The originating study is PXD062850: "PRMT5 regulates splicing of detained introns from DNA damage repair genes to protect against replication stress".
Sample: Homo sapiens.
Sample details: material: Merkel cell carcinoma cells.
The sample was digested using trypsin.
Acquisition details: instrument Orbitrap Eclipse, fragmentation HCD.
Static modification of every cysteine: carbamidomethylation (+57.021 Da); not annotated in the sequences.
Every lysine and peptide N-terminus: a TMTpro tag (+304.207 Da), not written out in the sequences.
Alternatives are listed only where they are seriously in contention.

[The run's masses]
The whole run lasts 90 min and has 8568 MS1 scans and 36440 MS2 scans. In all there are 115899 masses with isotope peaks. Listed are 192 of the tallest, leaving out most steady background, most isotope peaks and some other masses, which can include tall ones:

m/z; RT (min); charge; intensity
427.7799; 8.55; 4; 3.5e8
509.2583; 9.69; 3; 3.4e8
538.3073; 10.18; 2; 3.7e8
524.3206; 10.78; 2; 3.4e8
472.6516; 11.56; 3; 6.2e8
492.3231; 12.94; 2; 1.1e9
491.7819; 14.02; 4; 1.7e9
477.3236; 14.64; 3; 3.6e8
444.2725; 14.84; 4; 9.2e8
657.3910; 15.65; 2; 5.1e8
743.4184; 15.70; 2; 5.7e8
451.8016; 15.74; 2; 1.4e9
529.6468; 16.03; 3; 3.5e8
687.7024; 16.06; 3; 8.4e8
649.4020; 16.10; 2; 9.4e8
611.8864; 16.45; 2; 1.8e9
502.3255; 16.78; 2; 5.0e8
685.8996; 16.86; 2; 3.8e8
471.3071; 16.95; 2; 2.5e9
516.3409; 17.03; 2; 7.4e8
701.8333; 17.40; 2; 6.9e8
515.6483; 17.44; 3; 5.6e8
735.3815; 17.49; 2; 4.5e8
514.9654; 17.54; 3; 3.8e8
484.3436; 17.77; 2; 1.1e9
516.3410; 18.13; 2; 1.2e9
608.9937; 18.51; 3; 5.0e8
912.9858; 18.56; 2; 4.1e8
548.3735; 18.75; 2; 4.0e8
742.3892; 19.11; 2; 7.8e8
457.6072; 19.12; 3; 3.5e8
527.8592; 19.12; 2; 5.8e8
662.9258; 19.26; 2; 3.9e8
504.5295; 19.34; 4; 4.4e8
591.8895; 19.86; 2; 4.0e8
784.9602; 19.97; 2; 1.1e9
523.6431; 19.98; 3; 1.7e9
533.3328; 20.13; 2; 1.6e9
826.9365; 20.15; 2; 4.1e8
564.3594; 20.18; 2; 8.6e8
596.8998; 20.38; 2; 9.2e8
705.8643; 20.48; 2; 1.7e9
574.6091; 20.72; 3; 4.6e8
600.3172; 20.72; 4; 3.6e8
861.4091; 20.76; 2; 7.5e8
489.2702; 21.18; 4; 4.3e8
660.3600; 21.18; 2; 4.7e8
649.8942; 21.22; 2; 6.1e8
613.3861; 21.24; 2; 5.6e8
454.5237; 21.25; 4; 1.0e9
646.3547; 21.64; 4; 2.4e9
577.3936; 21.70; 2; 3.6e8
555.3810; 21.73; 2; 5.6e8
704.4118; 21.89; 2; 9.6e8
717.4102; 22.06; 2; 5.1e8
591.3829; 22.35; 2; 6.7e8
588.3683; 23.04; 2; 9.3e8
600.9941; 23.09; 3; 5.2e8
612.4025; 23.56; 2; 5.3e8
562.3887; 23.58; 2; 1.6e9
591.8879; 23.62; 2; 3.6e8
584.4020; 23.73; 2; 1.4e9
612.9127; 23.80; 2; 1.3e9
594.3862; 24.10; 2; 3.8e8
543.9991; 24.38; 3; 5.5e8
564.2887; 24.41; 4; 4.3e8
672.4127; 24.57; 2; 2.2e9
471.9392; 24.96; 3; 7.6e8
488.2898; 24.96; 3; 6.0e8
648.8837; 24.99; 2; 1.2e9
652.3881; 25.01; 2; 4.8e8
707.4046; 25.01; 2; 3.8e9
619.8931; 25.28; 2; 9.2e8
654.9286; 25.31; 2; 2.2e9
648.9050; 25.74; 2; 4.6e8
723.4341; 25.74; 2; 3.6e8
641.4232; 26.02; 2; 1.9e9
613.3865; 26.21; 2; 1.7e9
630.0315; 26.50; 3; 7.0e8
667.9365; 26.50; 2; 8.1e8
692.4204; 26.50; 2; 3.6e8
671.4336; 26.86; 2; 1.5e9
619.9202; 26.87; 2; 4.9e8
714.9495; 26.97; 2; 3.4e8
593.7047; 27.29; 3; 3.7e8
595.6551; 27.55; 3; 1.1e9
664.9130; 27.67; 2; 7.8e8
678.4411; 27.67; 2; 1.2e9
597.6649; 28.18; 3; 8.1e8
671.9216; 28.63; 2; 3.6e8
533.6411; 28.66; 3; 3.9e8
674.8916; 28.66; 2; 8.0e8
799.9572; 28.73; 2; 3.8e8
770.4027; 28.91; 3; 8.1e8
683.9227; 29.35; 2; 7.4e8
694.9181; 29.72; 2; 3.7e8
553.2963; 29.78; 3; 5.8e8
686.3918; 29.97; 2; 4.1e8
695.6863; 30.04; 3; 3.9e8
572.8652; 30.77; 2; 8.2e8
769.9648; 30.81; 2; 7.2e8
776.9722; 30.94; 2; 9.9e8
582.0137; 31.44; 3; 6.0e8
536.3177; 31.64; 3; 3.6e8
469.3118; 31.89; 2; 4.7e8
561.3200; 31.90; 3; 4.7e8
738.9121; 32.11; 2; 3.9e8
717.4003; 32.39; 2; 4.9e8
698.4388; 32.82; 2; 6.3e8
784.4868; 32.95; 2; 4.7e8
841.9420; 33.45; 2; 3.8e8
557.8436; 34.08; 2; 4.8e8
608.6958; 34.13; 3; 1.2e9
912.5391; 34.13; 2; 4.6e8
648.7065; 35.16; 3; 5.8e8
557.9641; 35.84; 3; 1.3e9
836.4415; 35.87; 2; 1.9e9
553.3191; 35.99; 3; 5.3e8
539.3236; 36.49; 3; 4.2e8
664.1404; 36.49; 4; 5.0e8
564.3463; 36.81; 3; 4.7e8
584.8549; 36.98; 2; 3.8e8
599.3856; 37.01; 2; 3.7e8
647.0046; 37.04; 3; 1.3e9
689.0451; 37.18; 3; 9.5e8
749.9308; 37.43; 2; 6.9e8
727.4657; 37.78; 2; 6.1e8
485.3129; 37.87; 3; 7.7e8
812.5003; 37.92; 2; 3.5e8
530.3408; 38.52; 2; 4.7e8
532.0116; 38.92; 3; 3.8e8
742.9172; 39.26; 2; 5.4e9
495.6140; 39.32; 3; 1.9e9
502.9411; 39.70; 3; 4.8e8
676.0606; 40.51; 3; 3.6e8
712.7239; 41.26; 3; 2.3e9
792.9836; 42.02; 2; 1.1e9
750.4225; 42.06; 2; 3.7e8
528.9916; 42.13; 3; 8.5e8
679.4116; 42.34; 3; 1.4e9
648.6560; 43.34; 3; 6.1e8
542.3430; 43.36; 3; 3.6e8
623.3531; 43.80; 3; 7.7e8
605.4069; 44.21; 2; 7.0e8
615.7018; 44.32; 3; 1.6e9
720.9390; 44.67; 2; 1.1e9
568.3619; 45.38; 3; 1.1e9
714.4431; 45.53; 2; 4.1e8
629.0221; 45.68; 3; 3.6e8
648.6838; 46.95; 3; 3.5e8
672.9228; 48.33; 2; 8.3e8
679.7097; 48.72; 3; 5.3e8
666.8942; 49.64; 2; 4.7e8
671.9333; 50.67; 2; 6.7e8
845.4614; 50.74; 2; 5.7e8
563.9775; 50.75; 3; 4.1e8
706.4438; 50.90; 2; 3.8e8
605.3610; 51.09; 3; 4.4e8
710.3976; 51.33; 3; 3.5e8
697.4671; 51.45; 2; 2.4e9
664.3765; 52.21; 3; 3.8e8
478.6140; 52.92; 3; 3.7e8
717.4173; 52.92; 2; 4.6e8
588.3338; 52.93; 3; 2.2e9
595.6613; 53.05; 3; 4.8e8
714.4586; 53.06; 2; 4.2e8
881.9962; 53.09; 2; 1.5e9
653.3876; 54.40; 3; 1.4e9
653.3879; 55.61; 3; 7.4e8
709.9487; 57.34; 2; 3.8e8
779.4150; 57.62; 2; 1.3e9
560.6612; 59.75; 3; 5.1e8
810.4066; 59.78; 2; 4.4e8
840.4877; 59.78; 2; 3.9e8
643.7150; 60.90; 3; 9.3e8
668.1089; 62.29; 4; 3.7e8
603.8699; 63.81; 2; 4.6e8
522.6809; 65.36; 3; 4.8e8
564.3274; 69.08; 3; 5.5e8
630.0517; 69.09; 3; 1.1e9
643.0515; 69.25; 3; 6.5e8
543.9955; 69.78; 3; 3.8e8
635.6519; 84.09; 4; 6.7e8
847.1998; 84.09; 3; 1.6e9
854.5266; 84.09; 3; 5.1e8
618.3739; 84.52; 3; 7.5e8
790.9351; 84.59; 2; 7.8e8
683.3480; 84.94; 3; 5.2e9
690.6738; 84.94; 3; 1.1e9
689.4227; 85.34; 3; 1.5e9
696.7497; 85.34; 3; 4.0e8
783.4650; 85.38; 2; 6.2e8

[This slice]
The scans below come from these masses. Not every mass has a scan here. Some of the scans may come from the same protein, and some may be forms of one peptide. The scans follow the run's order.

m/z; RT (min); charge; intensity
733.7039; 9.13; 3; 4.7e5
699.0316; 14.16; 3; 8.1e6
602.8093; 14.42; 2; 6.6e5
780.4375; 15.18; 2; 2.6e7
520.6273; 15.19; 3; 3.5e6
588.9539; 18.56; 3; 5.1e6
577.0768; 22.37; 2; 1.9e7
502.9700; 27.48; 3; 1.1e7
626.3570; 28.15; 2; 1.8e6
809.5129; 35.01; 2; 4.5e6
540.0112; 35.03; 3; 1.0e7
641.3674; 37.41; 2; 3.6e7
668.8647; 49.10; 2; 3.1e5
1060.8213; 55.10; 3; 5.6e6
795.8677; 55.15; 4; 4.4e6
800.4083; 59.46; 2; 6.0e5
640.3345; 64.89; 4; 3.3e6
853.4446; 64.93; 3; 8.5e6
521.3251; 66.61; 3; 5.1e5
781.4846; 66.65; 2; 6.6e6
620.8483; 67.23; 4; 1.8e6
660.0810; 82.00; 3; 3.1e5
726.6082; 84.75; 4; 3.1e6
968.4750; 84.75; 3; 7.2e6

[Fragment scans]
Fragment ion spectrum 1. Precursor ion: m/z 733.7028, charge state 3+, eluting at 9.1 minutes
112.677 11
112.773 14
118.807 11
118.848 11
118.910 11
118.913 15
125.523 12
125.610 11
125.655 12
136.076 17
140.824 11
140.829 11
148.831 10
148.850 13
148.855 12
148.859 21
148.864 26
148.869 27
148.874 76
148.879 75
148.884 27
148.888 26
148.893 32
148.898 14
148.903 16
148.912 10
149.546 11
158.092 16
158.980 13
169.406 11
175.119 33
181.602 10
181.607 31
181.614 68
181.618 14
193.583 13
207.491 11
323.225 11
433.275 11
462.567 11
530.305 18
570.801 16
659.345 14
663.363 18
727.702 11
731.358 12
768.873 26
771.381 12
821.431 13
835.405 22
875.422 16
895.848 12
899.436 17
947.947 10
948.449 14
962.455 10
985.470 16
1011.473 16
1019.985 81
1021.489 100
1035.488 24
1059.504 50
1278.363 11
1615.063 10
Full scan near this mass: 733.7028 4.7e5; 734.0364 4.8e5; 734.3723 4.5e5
Hits:
- QTEGTYRPSSEEQVGAR: near certain, 99%
Matched peaks:
112.677 11 unknown
112.773 14 unknown
118.807 11 unknown
118.848 11 unknown
118.910 11 unknown
118.913 15 unknown
125.523 12 unknown
125.610 11 unknown
125.655 12 unknown
136.076 17 imm Y
140.824 11 unknown
140.829 11 unknown
148.831 10 unknown
148.850 13 unknown
148.855 12 unknown
148.859 21 unknown
148.864 26 unknown
148.869 27 unknown
148.874 76 unknown
148.879 75 unknown
148.884 27 unknown
148.888 26 unknown
148.893 32 unknown
148.898 14 unknown
148.903 16 unknown
148.912 10 unknown
149.546 11 unknown
158.092 16 y1-NH3+
158.980 13 unknown
169.406 11 unknown
175.119 33 y1+
181.602 10 unknown
181.607 31 unknown
181.614 68 unknown
181.618 14 unknown
193.583 13 unknown
207.491 11 unknown
323.225 11 unknown
433.275 11 b1+
462.567 11 unknown
530.305 18 y5+
570.801 16 b7++
659.345 14 y6+
663.363 18 b3+
727.702 11 p-H2O+++
731.358 12 y13-H2O++
768.873 26 y14++
771.381 12 unknown
821.431 13 b5+
835.405 22 b12++
875.422 16 y8+
895.848 12 unknown
899.436 17 b13++
947.947 10 unknown
948.449 14 unknown
962.455 10 y9+
985.470 16 unknown
1011.473 16 unknown
1019.985 81 unknown
1021.489 100 unknown
1035.488 24 unknown
1059.504 50 y10+
1278.363 11 unknown
1615.063 10 unknown

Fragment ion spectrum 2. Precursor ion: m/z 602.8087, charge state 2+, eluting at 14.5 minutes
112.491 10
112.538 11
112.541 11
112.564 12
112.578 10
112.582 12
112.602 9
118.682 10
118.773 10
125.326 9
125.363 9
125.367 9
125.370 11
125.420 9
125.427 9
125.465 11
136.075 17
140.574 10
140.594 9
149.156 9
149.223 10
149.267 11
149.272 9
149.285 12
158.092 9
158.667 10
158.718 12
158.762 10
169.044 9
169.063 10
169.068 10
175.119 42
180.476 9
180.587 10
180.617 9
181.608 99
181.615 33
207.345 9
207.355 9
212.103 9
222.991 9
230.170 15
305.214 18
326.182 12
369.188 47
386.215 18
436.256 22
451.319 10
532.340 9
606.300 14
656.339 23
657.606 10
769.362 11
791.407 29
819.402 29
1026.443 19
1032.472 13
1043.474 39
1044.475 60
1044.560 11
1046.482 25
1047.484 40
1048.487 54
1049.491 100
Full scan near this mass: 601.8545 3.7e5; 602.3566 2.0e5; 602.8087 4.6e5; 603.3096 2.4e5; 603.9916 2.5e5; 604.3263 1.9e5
Hits:
- MYGYPNR: very likely, 95%
Matched peaks:
112.491 10 unknown
112.538 11 unknown
112.541 11 unknown
112.564 12 unknown
112.578 10 unknown
112.582 12 unknown
112.602 9 unknown
118.682 10 unknown
118.773 10 unknown
125.326 9 unknown
125.363 9 unknown
125.367 9 unknown
125.370 11 unknown
125.420 9 unknown
125.427 9 unknown
125.465 11 unknown
136.075 17 imm Y
140.574 10 unknown
140.594 9 unknown
149.156 9 unknown
149.223 10 unknown
149.267 11 unknown
149.272 9 unknown
149.285 12 unknown
158.092 9 y1-NH3+
158.667 10 unknown
158.718 12 unknown
158.762 10 unknown
169.044 9 unknown
169.063 10 unknown
169.068 10 unknown
175.119 42 y1+
180.476 9 unknown
180.587 10 unknown
180.617 9 unknown
181.608 99 unknown
181.615 33 unknown
207.345 9 unknown
207.355 9 unknown
212.103 9 unknown
222.991 9 unknown
230.170 15 unknown
305.214 18 whole tag
326.182 12 unknown
369.188 47 y3-NH3+
386.215 18 y3+
436.256 22 b1+
451.319 10 unknown
532.340 9 unknown
606.300 14 y5+
656.339 23 b3+
657.606 10 unknown
769.362 11 y6+
791.407 29 a4+
819.402 29 b4+
1026.443 19 unknown
1032.472 13 unknown
1043.474 39 unknown
1044.475 60 unknown
1044.560 11 unknown
1046.482 25 unknown
1047.484 40 unknown
1048.487 54 unknown
1049.491 100 unknown

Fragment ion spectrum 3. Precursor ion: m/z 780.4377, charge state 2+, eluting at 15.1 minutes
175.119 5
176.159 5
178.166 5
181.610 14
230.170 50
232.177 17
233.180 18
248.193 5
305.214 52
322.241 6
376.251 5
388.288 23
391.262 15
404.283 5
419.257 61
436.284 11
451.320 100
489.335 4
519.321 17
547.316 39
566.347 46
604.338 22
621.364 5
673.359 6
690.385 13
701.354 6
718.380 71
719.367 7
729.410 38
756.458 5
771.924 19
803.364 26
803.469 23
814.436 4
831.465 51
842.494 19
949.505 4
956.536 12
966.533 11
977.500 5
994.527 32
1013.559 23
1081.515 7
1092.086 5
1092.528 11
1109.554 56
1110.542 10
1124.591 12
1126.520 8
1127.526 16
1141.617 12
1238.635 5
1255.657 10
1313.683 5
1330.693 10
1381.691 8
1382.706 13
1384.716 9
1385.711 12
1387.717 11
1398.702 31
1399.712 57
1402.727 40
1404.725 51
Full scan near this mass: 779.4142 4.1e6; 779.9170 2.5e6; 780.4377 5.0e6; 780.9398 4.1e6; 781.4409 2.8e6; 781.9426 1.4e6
Hits:
- NQGNLYDK: near certain, 99%
Matched peaks:
175.119 5 unknown
176.159 5 unknown
178.166 5 unknown
181.610 14 unknown
230.170 50 unknown
232.177 17 unknown
233.180 18 unknown
248.193 5 unknown
305.214 52 whole tag
322.241 6 unknown
376.251 5 unknown
388.288 23 unknown
391.262 15 a1+
404.283 5 unknown
419.257 61 b1+
436.284 11 unknown
451.320 100 y1+
489.335 4 unknown
519.321 17 a2+
547.316 39 b2+
566.347 46 y2+
604.338 22 b3+
621.364 5 unknown
673.359 6 unknown
690.385 13 a4+
701.354 6 b4-NH3+
718.380 71 b4+
719.367 7 unknown
729.410 38 y3+
756.458 5 unknown
771.924 19 p-NH3++
803.364 26 unknown
803.469 23 a5+
814.436 4 b5-NH3+
831.465 51 b5+
842.494 19 y4+
949.505 4 unknown
956.536 12 y5+
966.533 11 a6+
977.500 5 b6-NH3+
994.527 32 b6+
1013.559 23 y6+
1081.515 7 unknown
1092.086 5 unknown
1092.528 11 b7-NH3+
1109.554 56 b7+
1110.542 10 unknown
1124.591 12 y7-NH3+
1126.520 8 unknown
1127.526 16 unknown
1141.617 12 y7+
1238.635 5 unknown
1255.657 10 unknown
1313.683 5 unknown
1330.693 10 unknown
1381.691 8 unknown
1382.706 13 unknown
1384.716 9 unknown
1385.711 12 unknown
1387.717 11 unknown
1398.702 31 unknown
1399.712 57 unknown
1402.727 40 unknown
1404.725 51 unknown

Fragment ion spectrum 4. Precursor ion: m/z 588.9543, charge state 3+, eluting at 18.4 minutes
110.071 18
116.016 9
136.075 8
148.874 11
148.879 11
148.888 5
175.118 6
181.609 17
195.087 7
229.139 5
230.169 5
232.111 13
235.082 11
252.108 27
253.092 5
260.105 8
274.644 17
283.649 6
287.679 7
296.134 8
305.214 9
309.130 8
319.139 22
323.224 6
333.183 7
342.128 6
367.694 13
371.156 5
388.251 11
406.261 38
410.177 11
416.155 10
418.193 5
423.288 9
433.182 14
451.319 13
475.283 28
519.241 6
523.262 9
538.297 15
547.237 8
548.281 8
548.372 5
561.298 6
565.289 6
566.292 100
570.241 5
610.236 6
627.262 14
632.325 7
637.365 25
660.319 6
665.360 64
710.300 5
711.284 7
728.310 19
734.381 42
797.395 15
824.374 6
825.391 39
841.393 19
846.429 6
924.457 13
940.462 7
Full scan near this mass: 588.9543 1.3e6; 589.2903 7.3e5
Hits:
- TCVCVLTGHNHY: near certain, 99%
Matched peaks:
110.071 18 imm H
116.016 9 unknown
136.075 8 imm Y
148.874 11 unknown
148.879 11 unknown
148.888 5 unknown
175.118 6 unknown
181.609 17 unknown
195.087 7 internal GH
229.139 5 unknown
230.169 5 unknown
232.111 13 internal CV-CO
235.082 11 unknown
252.108 27 internal HN
253.092 5 unknown
260.105 8 internal CV
274.644 17 unknown
283.649 6 unknown
287.679 7 unknown
296.134 8 internal TGH
305.214 9 whole tag
309.130 8 internal GHN
319.139 22 y2+
323.224 6 unknown
333.183 7 unknown
342.128 6 unknown
367.694 13 unknown
371.156 5 unknown
388.251 11 unknown
406.261 38 b1+
410.177 11 internal TGHN
416.155 10 y3-NH3+
418.193 5 unknown
423.288 9 unknown
433.182 14 y3+
451.319 13 unknown
475.283 28 unknown
519.241 6 unknown
523.262 9 unknown
538.297 15 a2+
547.237 8 unknown
548.281 8 b2-H2O+
548.372 5 unknown
561.298 6 unknown
565.289 6 unknown
566.292 100 b2+
570.241 5 y4+
610.236 6 y5-NH3+
627.262 14 y5+
632.325 7 unknown
637.365 25 a3+
660.319 6 unknown
665.360 64 b3+
710.300 5 y6-H2O+
711.284 7 y6-NH3+
728.310 19 y6+
734.381 42 unknown
797.395 15 a4+
824.374 6 y7-NH3+
825.391 39 b4+
841.393 19 y7+
846.429 6 unknown
924.457 13 b5+
940.462 7 y8+

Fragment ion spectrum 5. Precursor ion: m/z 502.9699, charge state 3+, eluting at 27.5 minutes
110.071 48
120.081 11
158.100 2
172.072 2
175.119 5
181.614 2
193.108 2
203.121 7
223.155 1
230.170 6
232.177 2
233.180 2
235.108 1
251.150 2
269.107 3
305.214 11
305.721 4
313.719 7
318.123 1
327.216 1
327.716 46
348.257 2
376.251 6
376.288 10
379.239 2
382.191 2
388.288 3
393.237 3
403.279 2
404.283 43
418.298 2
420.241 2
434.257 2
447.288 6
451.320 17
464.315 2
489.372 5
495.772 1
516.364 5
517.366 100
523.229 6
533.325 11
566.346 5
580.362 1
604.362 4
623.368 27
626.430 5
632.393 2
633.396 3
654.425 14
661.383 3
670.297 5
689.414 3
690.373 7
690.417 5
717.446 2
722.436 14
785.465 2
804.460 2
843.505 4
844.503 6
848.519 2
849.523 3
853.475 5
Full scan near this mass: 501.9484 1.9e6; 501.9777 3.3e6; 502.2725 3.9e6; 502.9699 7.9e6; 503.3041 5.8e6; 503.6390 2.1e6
Hits:
- VLHMVGDK: near certain, 99%
Matched peaks:
110.071 48 imm H
120.081 11 unknown
158.100 2 unknown
172.072 2 unknown
175.119 5 unknown
181.614 2 unknown
193.108 2 unknown
203.121 7 unknown
223.155 1 internal LH-CO
230.170 6 unknown
232.177 2 unknown
233.180 2 unknown
235.108 1 unknown
251.150 2 internal LH
269.107 3 internal HM
305.214 11 whole tag
305.721 4 unknown
313.719 7 unknown
318.123 1 unknown
327.216 1 unknown
327.716 46 b3++
348.257 2 unknown
376.251 6 unknown
376.288 10 a1+
379.239 2 unknown
382.191 2 internal LHM
388.288 3 unknown
393.237 3 b4++
403.279 2 unknown
404.283 43 b1+
418.298 2 unknown
420.241 2 unknown
434.257 2 unknown
447.288 6 unknown
451.320 17 y1+
464.315 2 unknown
489.372 5 a2+
495.772 1 y6++
516.364 5 unknown
517.366 100 b2+
523.229 6 unknown
533.325 11 unknown
566.346 5 y2+
580.362 1 unknown
604.362 4 unknown
623.368 27 y3+
626.430 5 a3+
632.393 2 unknown
633.396 3 unknown
654.425 14 b3+
661.383 3 unknown
670.297 5 unknown
689.414 3 unknown
690.373 7 unknown
690.417 5 unknown
717.446 2 unknown
722.436 14 y4+
785.465 2 b4+
804.460 2 unknown
843.505 4 unknown
844.503 6 unknown
848.519 2 unknown
849.523 3 unknown
853.475 5 y5+

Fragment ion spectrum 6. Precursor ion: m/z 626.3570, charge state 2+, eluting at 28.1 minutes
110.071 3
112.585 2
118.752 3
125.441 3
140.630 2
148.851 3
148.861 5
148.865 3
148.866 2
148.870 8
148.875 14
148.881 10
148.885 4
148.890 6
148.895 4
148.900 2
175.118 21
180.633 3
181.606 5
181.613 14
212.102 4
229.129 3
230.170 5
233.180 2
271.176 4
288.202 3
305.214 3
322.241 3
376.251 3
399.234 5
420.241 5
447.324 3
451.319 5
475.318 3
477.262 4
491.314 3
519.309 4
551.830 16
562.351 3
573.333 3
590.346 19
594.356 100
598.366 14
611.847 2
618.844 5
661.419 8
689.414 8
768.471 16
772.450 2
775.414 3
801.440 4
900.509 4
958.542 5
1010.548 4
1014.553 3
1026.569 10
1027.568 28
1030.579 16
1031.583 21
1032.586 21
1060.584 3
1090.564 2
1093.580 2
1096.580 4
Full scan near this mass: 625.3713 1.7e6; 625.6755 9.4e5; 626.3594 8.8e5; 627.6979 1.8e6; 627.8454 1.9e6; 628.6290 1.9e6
Hits:
- DVAVM[Oxidation]QLR: likely, 80%
Matched peaks:
110.071 3 unknown
112.585 2 unknown
118.752 3 unknown
125.441 3 unknown
140.630 2 unknown
148.851 3 unknown
148.861 5 unknown
148.865 3 unknown
148.866 2 unknown
148.870 8 unknown
148.875 14 unknown
148.881 10 unknown
148.885 4 unknown
148.890 6 unknown
148.895 4 unknown
148.900 2 unknown
175.118 21 y1+
180.633 3 unknown
181.606 5 unknown
181.613 14 unknown
212.102 4 unknown
229.129 3 unknown
230.170 5 unknown
233.180 2 unknown
271.176 4 y2-NH3+
288.202 3 y2+
305.214 3 whole tag
322.241 3 unknown
376.251 3 unknown
399.234 5 y3-NH3+
420.241 5 b1+
447.324 3 unknown
451.319 5 unknown
475.318 3 unknown
477.262 4 unknown
491.314 3 a2+
519.309 4 b2+
551.830 16 unknown
562.351 3 a3+
573.333 3 unknown
590.346 19 b3+
594.356 100 p-CH4SO++
598.366 14 y5-CH4SO+
611.847 2 unknown
618.844 5 unknown
661.419 8 a4+
689.414 8 b4+
768.471 16 y7-CH4SO+
772.450 2 b5-CH4SO+
775.414 3 unknown
801.440 4 unknown
900.509 4 b6-CH4SO+
958.542 5 unknown
1010.548 4 unknown
1014.553 3 unknown
1026.569 10 unknown
1027.568 28 unknown
1030.579 16 unknown
1031.583 21 unknown
1032.586 21 unknown
1060.584 3 unknown
1090.564 2 unknown
1093.580 2 unknown
1096.580 4 unknown

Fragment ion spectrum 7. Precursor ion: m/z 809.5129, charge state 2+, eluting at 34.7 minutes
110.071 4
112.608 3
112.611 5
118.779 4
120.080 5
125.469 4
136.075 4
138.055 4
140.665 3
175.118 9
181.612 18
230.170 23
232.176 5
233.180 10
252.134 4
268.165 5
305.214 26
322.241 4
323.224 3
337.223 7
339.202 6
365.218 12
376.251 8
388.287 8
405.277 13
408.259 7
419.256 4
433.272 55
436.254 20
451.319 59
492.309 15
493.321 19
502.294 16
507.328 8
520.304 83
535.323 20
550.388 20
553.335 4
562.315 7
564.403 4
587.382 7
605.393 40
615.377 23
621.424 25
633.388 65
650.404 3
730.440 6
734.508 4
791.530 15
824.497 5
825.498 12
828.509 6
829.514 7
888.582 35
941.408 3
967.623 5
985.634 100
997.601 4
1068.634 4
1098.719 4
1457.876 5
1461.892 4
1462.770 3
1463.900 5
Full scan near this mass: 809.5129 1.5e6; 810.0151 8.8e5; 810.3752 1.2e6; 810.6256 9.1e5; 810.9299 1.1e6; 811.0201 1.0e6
Hits:
- QSLPPGLAVK: near certain, 99%
Matched peaks:
110.071 4 unknown
112.608 3 unknown
112.611 5 unknown
118.779 4 unknown
120.080 5 unknown
125.469 4 unknown
136.075 4 unknown
138.055 4 unknown
140.665 3 unknown
175.118 9 unknown
181.612 18 unknown
230.170 23 unknown
232.176 5 unknown
233.180 10 unknown
252.134 4 internal PPG
268.165 5 internal PGL
305.214 26 whole tag
322.241 4 unknown
323.224 3 unknown
337.223 7 unknown
339.202 6 internal PGLA
365.218 12 internal LPPG
376.251 8 unknown
388.287 8 unknown
405.277 13 a1+
408.259 7 unknown
419.256 4 unknown
433.272 55 b1+
436.254 20 internal PPGLA
451.319 59 y1+
492.309 15 a2+
493.321 19 y7++
502.294 16 b2-H2O+
507.328 8 unknown
520.304 83 b2+
535.323 20 internal PPGLAV
550.388 20 y2+
553.335 4 unknown
562.315 7 unknown
564.403 4 unknown
587.382 7 unknown
605.393 40 a3+
615.377 23 b3-H2O+
621.424 25 y3+
633.388 65 b3+
650.404 3 unknown
730.440 6 b4+
734.508 4 y4+
791.530 15 y5+
824.497 5 unknown
825.498 12 unknown
828.509 6 unknown
829.514 7 unknown
888.582 35 y6+
941.408 3 unknown
967.623 5 unknown
985.634 100 y7+
997.601 4 b7+
1068.634 4 b8+
1098.719 4 y8+
1457.876 5 unknown
1461.892 4 unknown
1462.770 3 unknown
1463.900 5 unknown

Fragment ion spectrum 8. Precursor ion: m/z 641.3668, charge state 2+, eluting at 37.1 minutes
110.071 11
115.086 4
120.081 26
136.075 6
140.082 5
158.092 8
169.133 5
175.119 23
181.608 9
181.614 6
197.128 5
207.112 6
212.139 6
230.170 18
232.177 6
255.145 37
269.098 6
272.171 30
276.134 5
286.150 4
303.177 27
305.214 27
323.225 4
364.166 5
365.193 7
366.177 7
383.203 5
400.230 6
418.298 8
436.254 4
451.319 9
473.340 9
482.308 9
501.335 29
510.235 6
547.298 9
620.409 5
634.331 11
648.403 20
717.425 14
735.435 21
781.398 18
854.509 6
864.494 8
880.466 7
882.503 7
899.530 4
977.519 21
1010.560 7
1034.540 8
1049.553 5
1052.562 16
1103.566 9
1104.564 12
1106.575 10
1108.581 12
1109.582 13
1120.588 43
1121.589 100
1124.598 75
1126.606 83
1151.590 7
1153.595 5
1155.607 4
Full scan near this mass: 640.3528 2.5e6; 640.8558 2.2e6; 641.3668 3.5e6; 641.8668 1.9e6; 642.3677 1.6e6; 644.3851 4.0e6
Hits:
- PVFSFQPR: near certain, 99%
Matched peaks:
110.071 11 unknown
115.086 4 unknown
120.081 26 imm F
136.075 6 unknown
140.082 5 unknown
158.092 8 y1-NH3+
169.133 5 unknown
175.119 23 y1+
181.608 9 unknown
181.614 6 unknown
197.128 5 unknown
207.112 6 unknown
212.139 6 unknown
230.170 18 unknown
232.177 6 unknown
255.145 37 y2-NH3+
269.098 6 unknown
272.171 30 y2+
276.134 5 unknown
286.150 4 unknown
303.177 27 unknown
305.214 27 whole tag
323.225 4 unknown
364.166 5 unknown
365.193 7 unknown
366.177 7 unknown
383.203 5 y3-NH3+
400.230 6 y3+
418.298 8 unknown
436.254 4 unknown
451.319 9 unknown
473.340 9 a2+
482.308 9 unknown
501.335 29 b2+
510.235 6 internal FSFQ
547.298 9 y4+
620.409 5 a3+
634.331 11 y5+
648.403 20 b3+
717.425 14 b4-H2O+
735.435 21 b4+
781.398 18 y6+
854.509 6 a5+
864.494 8 b5-H2O+
880.466 7 y7+
882.503 7 b5+
899.530 4 unknown
977.519 21 unknown
1010.560 7 b6+
1034.540 8 unknown
1049.553 5 unknown
1052.562 16 unknown
1103.566 9 unknown
1104.564 12 unknown
1106.575 10 unknown
1108.581 12 unknown
1109.582 13 unknown
1120.588 43 unknown
1121.589 100 unknown
1124.598 75 unknown
1126.606 83 unknown
1151.590 7 unknown
1153.595 5 unknown
1155.607 4 unknown

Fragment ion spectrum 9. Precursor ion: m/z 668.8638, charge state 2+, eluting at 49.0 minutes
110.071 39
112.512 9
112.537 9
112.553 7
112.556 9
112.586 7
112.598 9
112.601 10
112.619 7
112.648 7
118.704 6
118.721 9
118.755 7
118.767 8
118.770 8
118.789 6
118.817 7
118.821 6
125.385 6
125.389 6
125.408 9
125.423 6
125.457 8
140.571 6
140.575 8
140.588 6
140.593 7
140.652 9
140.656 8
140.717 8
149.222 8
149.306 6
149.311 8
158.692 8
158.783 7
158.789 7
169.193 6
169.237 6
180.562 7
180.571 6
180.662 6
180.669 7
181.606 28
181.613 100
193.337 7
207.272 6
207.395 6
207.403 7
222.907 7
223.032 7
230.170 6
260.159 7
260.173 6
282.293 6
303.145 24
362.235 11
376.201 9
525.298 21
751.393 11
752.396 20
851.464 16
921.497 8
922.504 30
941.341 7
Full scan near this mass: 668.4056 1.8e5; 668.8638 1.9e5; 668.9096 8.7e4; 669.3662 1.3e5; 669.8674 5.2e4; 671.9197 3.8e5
Hits:
- GYPEVALHF: likely, 70%
Matched peaks:
110.071 39 imm H
112.512 9 unknown
112.537 9 unknown
112.553 7 unknown
112.556 9 unknown
112.586 7 unknown
112.598 9 unknown
112.601 10 unknown
112.619 7 unknown
112.648 7 unknown
118.704 6 unknown
118.721 9 unknown
118.755 7 unknown
118.767 8 unknown
118.770 8 unknown
118.789 6 unknown
118.817 7 unknown
118.821 6 unknown
125.385 6 unknown
125.389 6 unknown
125.408 9 unknown
125.423 6 unknown
125.457 8 unknown
140.571 6 unknown
140.575 8 unknown
140.588 6 unknown
140.593 7 unknown
140.652 9 unknown
140.656 8 unknown
140.717 8 unknown
149.222 8 unknown
149.306 6 unknown
149.311 8 unknown
158.692 8 unknown
158.783 7 unknown
158.789 7 unknown
169.193 6 unknown
169.237 6 unknown
180.562 7 unknown
180.571 6 unknown
180.662 6 unknown
180.669 7 unknown
181.606 28 unknown
181.613 100 unknown
193.337 7 unknown
207.272 6 unknown
207.395 6 unknown
207.403 7 unknown
222.907 7 unknown
223.032 7 unknown
230.170 6 unknown
260.159 7 unknown
260.173 6 unknown
282.293 6 unknown
303.145 24 y2+
362.235 11 b1+
376.201 9 unknown
525.298 21 b2+
751.393 11 b4+
752.396 20 unknown
851.464 16 unknown
921.497 8 b6+
922.504 30 unknown
941.341 7 unknown

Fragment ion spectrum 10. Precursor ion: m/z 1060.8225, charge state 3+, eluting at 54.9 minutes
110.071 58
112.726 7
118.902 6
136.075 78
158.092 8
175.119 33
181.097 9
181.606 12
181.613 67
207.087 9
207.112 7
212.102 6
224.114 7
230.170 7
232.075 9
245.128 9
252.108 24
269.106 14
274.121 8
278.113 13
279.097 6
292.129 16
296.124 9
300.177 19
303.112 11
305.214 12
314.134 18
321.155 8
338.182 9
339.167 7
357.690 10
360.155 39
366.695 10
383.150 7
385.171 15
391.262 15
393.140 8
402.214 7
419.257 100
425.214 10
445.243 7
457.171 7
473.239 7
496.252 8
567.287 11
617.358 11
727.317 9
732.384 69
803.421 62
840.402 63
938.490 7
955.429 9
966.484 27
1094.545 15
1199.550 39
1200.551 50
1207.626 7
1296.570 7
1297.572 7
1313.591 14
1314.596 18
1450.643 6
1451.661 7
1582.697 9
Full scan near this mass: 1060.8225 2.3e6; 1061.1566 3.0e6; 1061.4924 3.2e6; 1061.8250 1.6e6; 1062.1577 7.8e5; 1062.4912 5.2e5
Hits:
- NPTDAYQLNYDMHNPFDICAASYR: near certain, 99%
Matched peaks:
110.071 58 imm H
112.726 7 unknown
118.902 6 unknown
136.075 78 imm Y
158.092 8 y1-NH3+
175.119 33 y1+
181.097 9 unknown
181.606 12 unknown
181.613 67 unknown
207.087 9 unknown
207.112 7 unknown
212.102 6 internal NP
224.114 7 internal HN-CO
230.170 7 unknown
232.075 9 internal CA
245.128 9 internal PF
252.108 24 internal HN
269.106 14 internal MH
274.121 8 internal IC
278.113 13 internal NY
279.097 6 internal YD
292.129 16 internal YQ
296.124 9 internal PTD-H2O
300.177 19 unknown
303.112 11 internal CAA
305.214 12 whole tag
314.134 18 internal PTD
321.155 8 y2-NH3+
338.182 9 y2+
339.167 7 unknown
357.690 10 unknown
360.155 39 internal PFD
366.695 10 unknown
383.150 7 internal MHN
385.171 15 internal PTDA
391.262 15 a1+
393.140 8 internal NYD
402.214 7 unknown
419.257 100 b1+
425.214 10 y3+
445.243 7 unknown
457.171 7 unknown
473.239 7 internal PFDI
496.252 8 y4+
567.287 11 y5+
617.358 11 b3+
727.317 9 y6+
732.384 69 b4+
803.421 62 b5+
840.402 63 y7+
938.490 7 a6+
955.429 9 y8+
966.484 27 b6+
1094.545 15 b7+
1199.550 39 y10+
1200.551 50 y10+ iso1
1207.626 7 b8+
1296.570 7 y11-NH3+
1297.572 7 y11-NH3+ iso1
1313.591 14 y11+
1314.596 18 y11+ iso1
1450.643 6 y12+
1451.661 7 unknown
1582.697 9 unknown

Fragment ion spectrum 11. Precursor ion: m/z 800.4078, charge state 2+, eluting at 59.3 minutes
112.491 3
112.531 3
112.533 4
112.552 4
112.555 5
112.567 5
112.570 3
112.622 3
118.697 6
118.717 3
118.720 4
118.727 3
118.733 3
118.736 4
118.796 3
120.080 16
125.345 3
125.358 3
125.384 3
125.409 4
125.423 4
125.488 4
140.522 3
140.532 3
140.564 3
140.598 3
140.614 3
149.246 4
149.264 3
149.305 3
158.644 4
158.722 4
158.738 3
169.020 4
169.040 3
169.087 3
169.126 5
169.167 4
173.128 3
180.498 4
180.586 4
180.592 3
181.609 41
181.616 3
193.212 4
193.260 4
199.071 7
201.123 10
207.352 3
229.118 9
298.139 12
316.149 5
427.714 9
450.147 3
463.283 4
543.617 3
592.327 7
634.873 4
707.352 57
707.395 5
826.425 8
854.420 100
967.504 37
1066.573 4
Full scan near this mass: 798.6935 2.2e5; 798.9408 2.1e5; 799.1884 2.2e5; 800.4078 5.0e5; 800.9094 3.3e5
Hits:
- GTEDFIVESLDA: near certain, 98%
Matched peaks:
112.491 3 unknown
112.531 3 unknown
112.533 4 unknown
112.552 4 unknown
112.555 5 unknown
112.567 5 unknown
112.570 3 unknown
112.622 3 unknown
118.697 6 unknown
118.717 3 unknown
118.720 4 unknown
118.727 3 unknown
118.733 3 unknown
118.736 4 unknown
118.796 3 unknown
120.080 16 imm F
125.345 3 unknown
125.358 3 unknown
125.384 3 unknown
125.409 4 unknown
125.423 4 unknown
125.488 4 unknown
140.522 3 unknown
140.532 3 unknown
140.564 3 unknown
140.598 3 unknown
140.614 3 unknown
149.246 4 unknown
149.264 3 unknown
149.305 3 unknown
158.644 4 unknown
158.722 4 unknown
158.738 3 unknown
169.020 4 unknown
169.040 3 unknown
169.087 3 unknown
169.126 5 unknown
169.167 4 unknown
173.128 3 internal SL-CO
180.498 4 unknown
180.586 4 unknown
180.592 3 unknown
181.609 41 unknown
181.616 3 unknown
193.212 4 unknown
193.260 4 unknown
199.071 7 unknown
201.123 10 internal SL
207.352 3 unknown
229.118 9 internal VE
298.139 12 internal VES-H2O
316.149 5 internal VES
427.714 9 unknown
450.147 3 unknown
463.283 4 b2+
543.617 3 unknown
592.327 7 b3+
634.873 4 unknown
707.352 57 b4+
707.395 5 unknown
826.425 8 a5+
854.420 100 b5+
967.504 37 b6+
1066.573 4 b7+

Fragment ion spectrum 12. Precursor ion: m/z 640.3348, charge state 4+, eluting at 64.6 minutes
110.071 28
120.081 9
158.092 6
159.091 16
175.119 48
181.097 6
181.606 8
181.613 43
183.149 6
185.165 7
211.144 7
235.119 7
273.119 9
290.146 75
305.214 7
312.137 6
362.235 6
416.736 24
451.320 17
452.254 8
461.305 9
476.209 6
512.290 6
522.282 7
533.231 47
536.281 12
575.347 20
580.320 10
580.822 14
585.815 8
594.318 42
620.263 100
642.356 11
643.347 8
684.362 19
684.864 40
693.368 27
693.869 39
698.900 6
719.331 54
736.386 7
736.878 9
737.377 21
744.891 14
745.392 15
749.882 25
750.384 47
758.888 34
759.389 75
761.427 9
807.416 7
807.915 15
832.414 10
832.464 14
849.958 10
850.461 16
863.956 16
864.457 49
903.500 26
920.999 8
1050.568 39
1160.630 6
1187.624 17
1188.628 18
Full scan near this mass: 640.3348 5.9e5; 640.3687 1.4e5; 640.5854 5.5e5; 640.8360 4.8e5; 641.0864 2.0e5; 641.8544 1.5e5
Hits:
- GVNWAAFHPTMPLIVSGADDR: near certain, 99%
Matched peaks:
110.071 28 imm H
120.081 9 imm F
158.092 6 y1-NH3+
159.091 16 imm W
175.119 48 y1+
181.097 6 unknown
181.606 8 unknown
181.613 43 unknown
183.149 6 internal PL-CO
185.165 7 unknown
211.144 7 internal PL
235.119 7 internal HP
273.119 9 y2-NH3+
290.146 75 y2+
305.214 7 whole tag
312.137 6 unknown
362.235 6 b1+
416.736 24 unknown
451.320 17 unknown
452.254 8 unknown
461.305 9 b2+
476.209 6 y4+
512.290 6 unknown
522.282 7 unknown
533.231 47 y5+
536.281 12 unknown
575.347 20 b3+
580.320 10 unknown
580.822 14 unknown
585.815 8 unknown
594.318 42 b8++
620.263 100 y6+
642.356 11 unknown
643.347 8 unknown
684.362 19 b10-H2O++
684.864 40 unknown
693.368 27 b10++
693.869 39 b10++ iso1
698.900 6 unknown
719.331 54 y7+
736.386 7 unknown
736.878 9 unknown
737.377 21 unknown
744.891 14 unknown
745.392 15 unknown
749.882 25 b11-H2O++
750.384 47 unknown
758.888 34 b11++
759.389 75 unknown
761.427 9 b4+
807.416 7 b12++
807.915 15 unknown
832.414 10 y8+
832.464 14 b5+
849.958 10 unknown
850.461 16 unknown
863.956 16 b13++
864.457 49 unknown
903.500 26 b6+
920.999 8 unknown
1050.568 39 b7+
1160.630 6 unknown
1187.624 17 b8+
1188.628 18 b8+ iso1

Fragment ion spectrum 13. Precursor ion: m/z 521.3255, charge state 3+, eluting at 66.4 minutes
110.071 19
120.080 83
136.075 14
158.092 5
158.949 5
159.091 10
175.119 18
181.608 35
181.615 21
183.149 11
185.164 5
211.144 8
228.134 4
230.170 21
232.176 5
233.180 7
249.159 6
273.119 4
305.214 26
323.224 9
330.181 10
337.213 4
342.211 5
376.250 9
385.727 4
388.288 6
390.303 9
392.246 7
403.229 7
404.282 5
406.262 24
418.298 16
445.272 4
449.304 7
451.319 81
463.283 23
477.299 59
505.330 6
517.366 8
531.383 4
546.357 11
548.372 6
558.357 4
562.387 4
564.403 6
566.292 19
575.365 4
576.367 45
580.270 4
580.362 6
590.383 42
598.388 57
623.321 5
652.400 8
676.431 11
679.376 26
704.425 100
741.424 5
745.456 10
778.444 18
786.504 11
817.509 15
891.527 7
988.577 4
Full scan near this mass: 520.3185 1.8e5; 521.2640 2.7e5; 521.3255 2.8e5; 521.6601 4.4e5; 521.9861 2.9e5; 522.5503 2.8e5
Hits:
- TALNLFFK: near certain, 99%
Matched peaks:
110.071 19 unknown
120.080 83 imm F
136.075 14 unknown
158.092 5 unknown
158.949 5 unknown
159.091 10 unknown
175.119 18 unknown
181.608 35 unknown
181.615 21 unknown
183.149 11 unknown
185.164 5 unknown
211.144 8 unknown
228.134 4 internal LN
230.170 21 unknown
232.176 5 unknown
233.180 7 unknown
249.159 6 unknown
273.119 4 unknown
305.214 26 whole tag
323.224 9 unknown
330.181 10 unknown
337.213 4 unknown
342.211 5 unknown
376.250 9 unknown
385.727 4 unknown
388.288 6 unknown
390.303 9 unknown
392.246 7 unknown
403.229 7 unknown
404.282 5 unknown
406.262 24 b1+
418.298 16 unknown
445.272 4 unknown
449.304 7 a2+
451.319 81 y1+
463.283 23 unknown
477.299 59 b2+
505.330 6 unknown
517.366 8 unknown
531.383 4 unknown
546.357 11 unknown
548.372 6 unknown
558.357 4 unknown
562.387 4 a3+
564.403 6 unknown
566.292 19 unknown
575.365 4 unknown
576.367 45 unknown
580.270 4 unknown
580.362 6 unknown
590.383 42 b3+
598.388 57 y2+
623.321 5 unknown
652.400 8 unknown
676.431 11 a4+
679.376 26 unknown
704.425 100 b4+
741.424 5 unknown
745.456 10 y3+
778.444 18 unknown
786.504 11 unknown
817.509 15 b5+
891.527 7 unknown
988.577 4 unknown

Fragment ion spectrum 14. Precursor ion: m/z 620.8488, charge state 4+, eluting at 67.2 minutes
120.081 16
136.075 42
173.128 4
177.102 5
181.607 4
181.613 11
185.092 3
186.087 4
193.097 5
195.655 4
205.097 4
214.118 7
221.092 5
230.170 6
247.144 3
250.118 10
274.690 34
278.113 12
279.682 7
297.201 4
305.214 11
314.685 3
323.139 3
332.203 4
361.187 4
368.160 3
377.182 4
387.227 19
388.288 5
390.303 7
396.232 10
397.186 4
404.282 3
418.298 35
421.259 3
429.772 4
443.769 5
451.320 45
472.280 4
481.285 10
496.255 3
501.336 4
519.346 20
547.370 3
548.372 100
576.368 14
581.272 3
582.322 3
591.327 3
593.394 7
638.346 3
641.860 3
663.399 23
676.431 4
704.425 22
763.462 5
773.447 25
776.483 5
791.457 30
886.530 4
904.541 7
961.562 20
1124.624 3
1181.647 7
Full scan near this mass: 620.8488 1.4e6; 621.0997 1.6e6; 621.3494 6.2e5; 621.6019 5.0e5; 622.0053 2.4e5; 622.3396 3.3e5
Hits:
- ITGQSLGYGFVNYIDPK: near certain, 99%
Matched peaks:
120.081 16 imm F
136.075 42 imm Y
173.128 4 unknown
177.102 5 internal GF-CO
181.607 4 unknown
181.613 11 unknown
185.092 3 unknown
186.087 4 internal GQ
193.097 5 internal GY-CO
195.655 4 unknown
205.097 4 internal GF
214.118 7 internal VN
221.092 5 internal GY
230.170 6 unknown
247.144 3 internal FV
250.118 10 internal NY-CO
274.690 34 y2++
278.113 12 internal NY
279.682 7 unknown
297.201 4 unknown
305.214 11 whole tag
314.685 3 unknown
323.139 3 unknown
332.203 4 y3++
361.187 4 internal FVN
368.160 3 internal YGF
377.182 4 internal VNY
387.227 19 unknown
388.288 5 unknown
390.303 7 a1+
396.232 10 unknown
397.186 4 unknown
404.282 3 unknown
418.298 35 b1+
421.259 3 unknown
429.772 4 unknown
443.769 5 unknown
451.320 45 y1+
472.280 4 unknown
481.285 10 unknown
496.255 3 unknown
501.336 4 b2-H2O+
519.346 20 b2+
547.370 3 unknown
548.372 100 y2+
576.368 14 b3+
581.272 3 unknown
582.322 3 unknown
591.327 3 unknown
593.394 7 unknown
638.346 3 unknown
641.860 3 y8-NH3++
663.399 23 y3+
676.431 4 a4+
704.425 22 b4+
763.462 5 a5+
773.447 25 b5-H2O+
776.483 5 y4+
791.457 30 b5+
886.530 4 b6-H2O+
904.541 7 b6+
961.562 20 b7+
1124.624 3 b8+
1181.647 7 b9+

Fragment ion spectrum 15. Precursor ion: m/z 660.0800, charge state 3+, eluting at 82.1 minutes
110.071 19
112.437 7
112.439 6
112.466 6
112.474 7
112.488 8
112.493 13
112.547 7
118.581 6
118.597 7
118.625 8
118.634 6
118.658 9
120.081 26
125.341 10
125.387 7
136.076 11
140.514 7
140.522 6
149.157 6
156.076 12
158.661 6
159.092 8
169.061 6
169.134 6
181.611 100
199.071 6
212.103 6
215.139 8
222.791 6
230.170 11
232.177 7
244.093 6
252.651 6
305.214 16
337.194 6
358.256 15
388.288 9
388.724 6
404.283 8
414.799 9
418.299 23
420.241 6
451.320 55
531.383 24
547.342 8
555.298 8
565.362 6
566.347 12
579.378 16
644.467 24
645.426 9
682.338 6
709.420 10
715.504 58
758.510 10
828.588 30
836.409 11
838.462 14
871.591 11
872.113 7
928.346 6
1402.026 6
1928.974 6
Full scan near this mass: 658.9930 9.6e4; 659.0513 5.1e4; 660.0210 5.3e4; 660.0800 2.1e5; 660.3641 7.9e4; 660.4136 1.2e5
Hits:
- LLIALLESNQQK: near certain, 99%
Matched peaks:
110.071 19 unknown
112.437 7 unknown
112.439 6 unknown
112.466 6 unknown
112.474 7 unknown
112.488 8 unknown
112.493 13 unknown
112.547 7 unknown
118.581 6 unknown
118.597 7 unknown
118.625 8 unknown
118.634 6 unknown
118.658 9 unknown
120.081 26 unknown
125.341 10 unknown
125.387 7 unknown
136.076 11 unknown
140.514 7 unknown
140.522 6 unknown
149.157 6 unknown
156.076 12 unknown
158.661 6 unknown
159.092 8 unknown
169.061 6 unknown
169.134 6 unknown
181.611 100 unknown
199.071 6 unknown
212.103 6 unknown
215.139 8 unknown
222.791 6 unknown
230.170 11 unknown
232.177 7 unknown
244.093 6 unknown
252.651 6 unknown
305.214 16 whole tag
337.194 6 unknown
358.256 15 unknown
388.288 9 unknown
388.724 6 unknown
404.283 8 unknown
414.799 9 unknown
418.299 23 b1+
420.241 6 unknown
451.320 55 y1+
531.383 24 b2+
547.342 8 unknown
555.298 8 unknown
565.362 6 unknown
566.347 12 unknown
579.378 16 y2+
644.467 24 b3+
645.426 9 unknown
682.338 6 unknown
709.420 10 unknown
715.504 58 b4+
758.510 10 unknown
828.588 30 b5+
836.409 11 unknown
838.462 14 unknown
871.591 11 unknown
872.113 7 unknown
928.346 6 unknown
1402.026 6 unknown
1928.974 6 unknown

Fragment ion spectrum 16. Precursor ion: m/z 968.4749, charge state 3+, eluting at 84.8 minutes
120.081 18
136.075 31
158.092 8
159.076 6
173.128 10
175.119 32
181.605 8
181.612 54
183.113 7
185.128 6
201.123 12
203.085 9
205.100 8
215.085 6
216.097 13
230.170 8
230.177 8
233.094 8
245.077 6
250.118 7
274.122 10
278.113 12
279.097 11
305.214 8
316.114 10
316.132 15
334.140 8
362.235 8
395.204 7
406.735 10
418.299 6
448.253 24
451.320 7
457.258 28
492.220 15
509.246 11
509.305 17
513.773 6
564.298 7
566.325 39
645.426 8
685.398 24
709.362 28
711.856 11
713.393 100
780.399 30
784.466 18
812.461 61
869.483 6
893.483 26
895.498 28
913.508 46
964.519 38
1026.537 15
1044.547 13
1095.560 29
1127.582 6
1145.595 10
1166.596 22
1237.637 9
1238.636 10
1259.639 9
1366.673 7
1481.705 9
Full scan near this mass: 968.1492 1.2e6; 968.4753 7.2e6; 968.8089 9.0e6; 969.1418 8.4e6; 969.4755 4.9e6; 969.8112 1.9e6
Hits:
- GFGFVTMTNYDEAAMAIASLNGYR: near certain, 99%
Matched peaks:
120.081 18 imm F
136.075 31 imm Y
158.092 8 y1-NH3+
159.076 6 internal AS
173.128 10 internal VT-CO
175.119 32 y1+
181.605 8 unknown
181.612 54 unknown
183.113 7 internal VT-H2O
185.128 6 internal AI
201.123 12 internal VT
203.085 9 internal AM
205.100 8 internal TM-CO
215.085 6 internal TM-H2O
216.097 13 internal TN
230.170 8 unknown
230.177 8 unknown
233.094 8 internal TM
245.077 6 internal DE
250.118 7 internal NY-CO
274.122 10 internal AAM
278.113 12 internal NY
279.097 11 internal YD
305.214 8 whole tag
316.114 10 internal DEA
316.132 15 internal TMT-H2O
334.140 8 internal TMT
362.235 8 b1+
395.204 7 y3+
406.735 10 unknown
418.299 6 unknown
448.253 24 unknown
451.320 7 unknown
457.258 28 unknown
492.220 15 y4-NH3+
509.246 11 y4+
509.305 17 b2+
513.773 6 unknown
564.298 7 unknown
566.325 39 b3+
645.426 8 unknown
685.398 24 a4+
709.362 28 y6+
711.856 11 unknown
713.393 100 b4+
780.399 30 y7+
784.466 18 a5+
812.461 61 b5+
869.483 6 unknown
893.483 26 y8+
895.498 28 b6-H2O+
913.508 46 b6+
964.519 38 y9+
1026.537 15 b7-H2O+
1044.547 13 b7+
1095.560 29 y10+
1127.582 6 b8-H2O+
1145.595 10 b8+
1166.596 22 y11+
1237.637 9 y12+
1238.636 10 y12+ iso1
1259.639 9 b9+
1366.673 7 y13+
1481.705 9 y14+

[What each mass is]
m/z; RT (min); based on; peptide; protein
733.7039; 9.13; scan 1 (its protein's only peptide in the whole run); QTEGTYRPSSEEQVGAR; CRB3 (rests on one peptide)
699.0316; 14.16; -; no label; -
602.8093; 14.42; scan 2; MYGYPNR; COPA
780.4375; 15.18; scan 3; NQGNLYDK; STT3B
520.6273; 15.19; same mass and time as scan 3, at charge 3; NQGNLYDK; STT3B
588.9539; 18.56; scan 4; TCVCVLTGHNHY; COPA
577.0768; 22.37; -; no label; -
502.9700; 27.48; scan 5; VLHMVGDK; SARS2
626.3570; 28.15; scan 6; DVAVM[Oxidation]QLR (uncertain); COPA, if the peptide is right
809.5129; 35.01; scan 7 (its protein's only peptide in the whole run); QSLPPGLAVK; RPL38 (rests on one peptide)
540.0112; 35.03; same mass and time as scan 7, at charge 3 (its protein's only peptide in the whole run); QSLPPGLAVK; RPL38 (rests on one peptide)
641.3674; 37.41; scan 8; PVFSFQPR; SARS2
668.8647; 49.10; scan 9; GYPEVALHF (uncertain); COPA, if the peptide is right
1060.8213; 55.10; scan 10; NPTDAYQLNYDMHNPFDICAASYR; COPA
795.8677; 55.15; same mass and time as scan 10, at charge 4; NPTDAYQLNYDMHNPFDICAASYR; COPA
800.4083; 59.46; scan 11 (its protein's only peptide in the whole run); GTEDFIVESLDA; SSR1 (rests on one peptide)
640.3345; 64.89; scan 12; GVNWAAFHPTMPLIVSGADDR; COPA
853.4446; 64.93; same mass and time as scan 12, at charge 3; GVNWAAFHPTMPLIVSGADDR; COPA
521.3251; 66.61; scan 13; TALNLFFK; COPA
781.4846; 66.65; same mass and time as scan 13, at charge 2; TALNLFFK; COPA
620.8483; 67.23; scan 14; ITGQSLGYGFVNYIDPK; ELAVL2 (or a close relative)
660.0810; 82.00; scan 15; LLIALLESNQQK; SARS2
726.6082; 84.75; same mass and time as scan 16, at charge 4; GFGFVTMTNYDEAAMAIASLNGYR; ELAVL2 (or a close relative)
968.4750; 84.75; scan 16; GFGFVTMTNYDEAAMAIASLNGYR; ELAVL2 (or a close relative)

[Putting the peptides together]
- Scans 2, 4, 10, 12 and 13: 5 peptides of Coatomer subunit alpha (COPA, P53621). These scans cover residues 126-137, 207-227, 979-985, 1107-1114 and 1151-1174 of its 1224 residues. Scans 6 and 9 may belong here too.
- Scans 5, 8 and 15: 3 peptides of Serine--tRNA ligase, mitochondrial (SARS2, Q9NP81). These scans cover residues 188-203 and 460-471 of its 518 residues.
- Scans 14 and 16: 2 peptides of ELAV-like protein 2 (ELAVL2, Q12926). These scans cover residues 75-91 and 318-341 of its 359 residues. Each could also come from a close relative.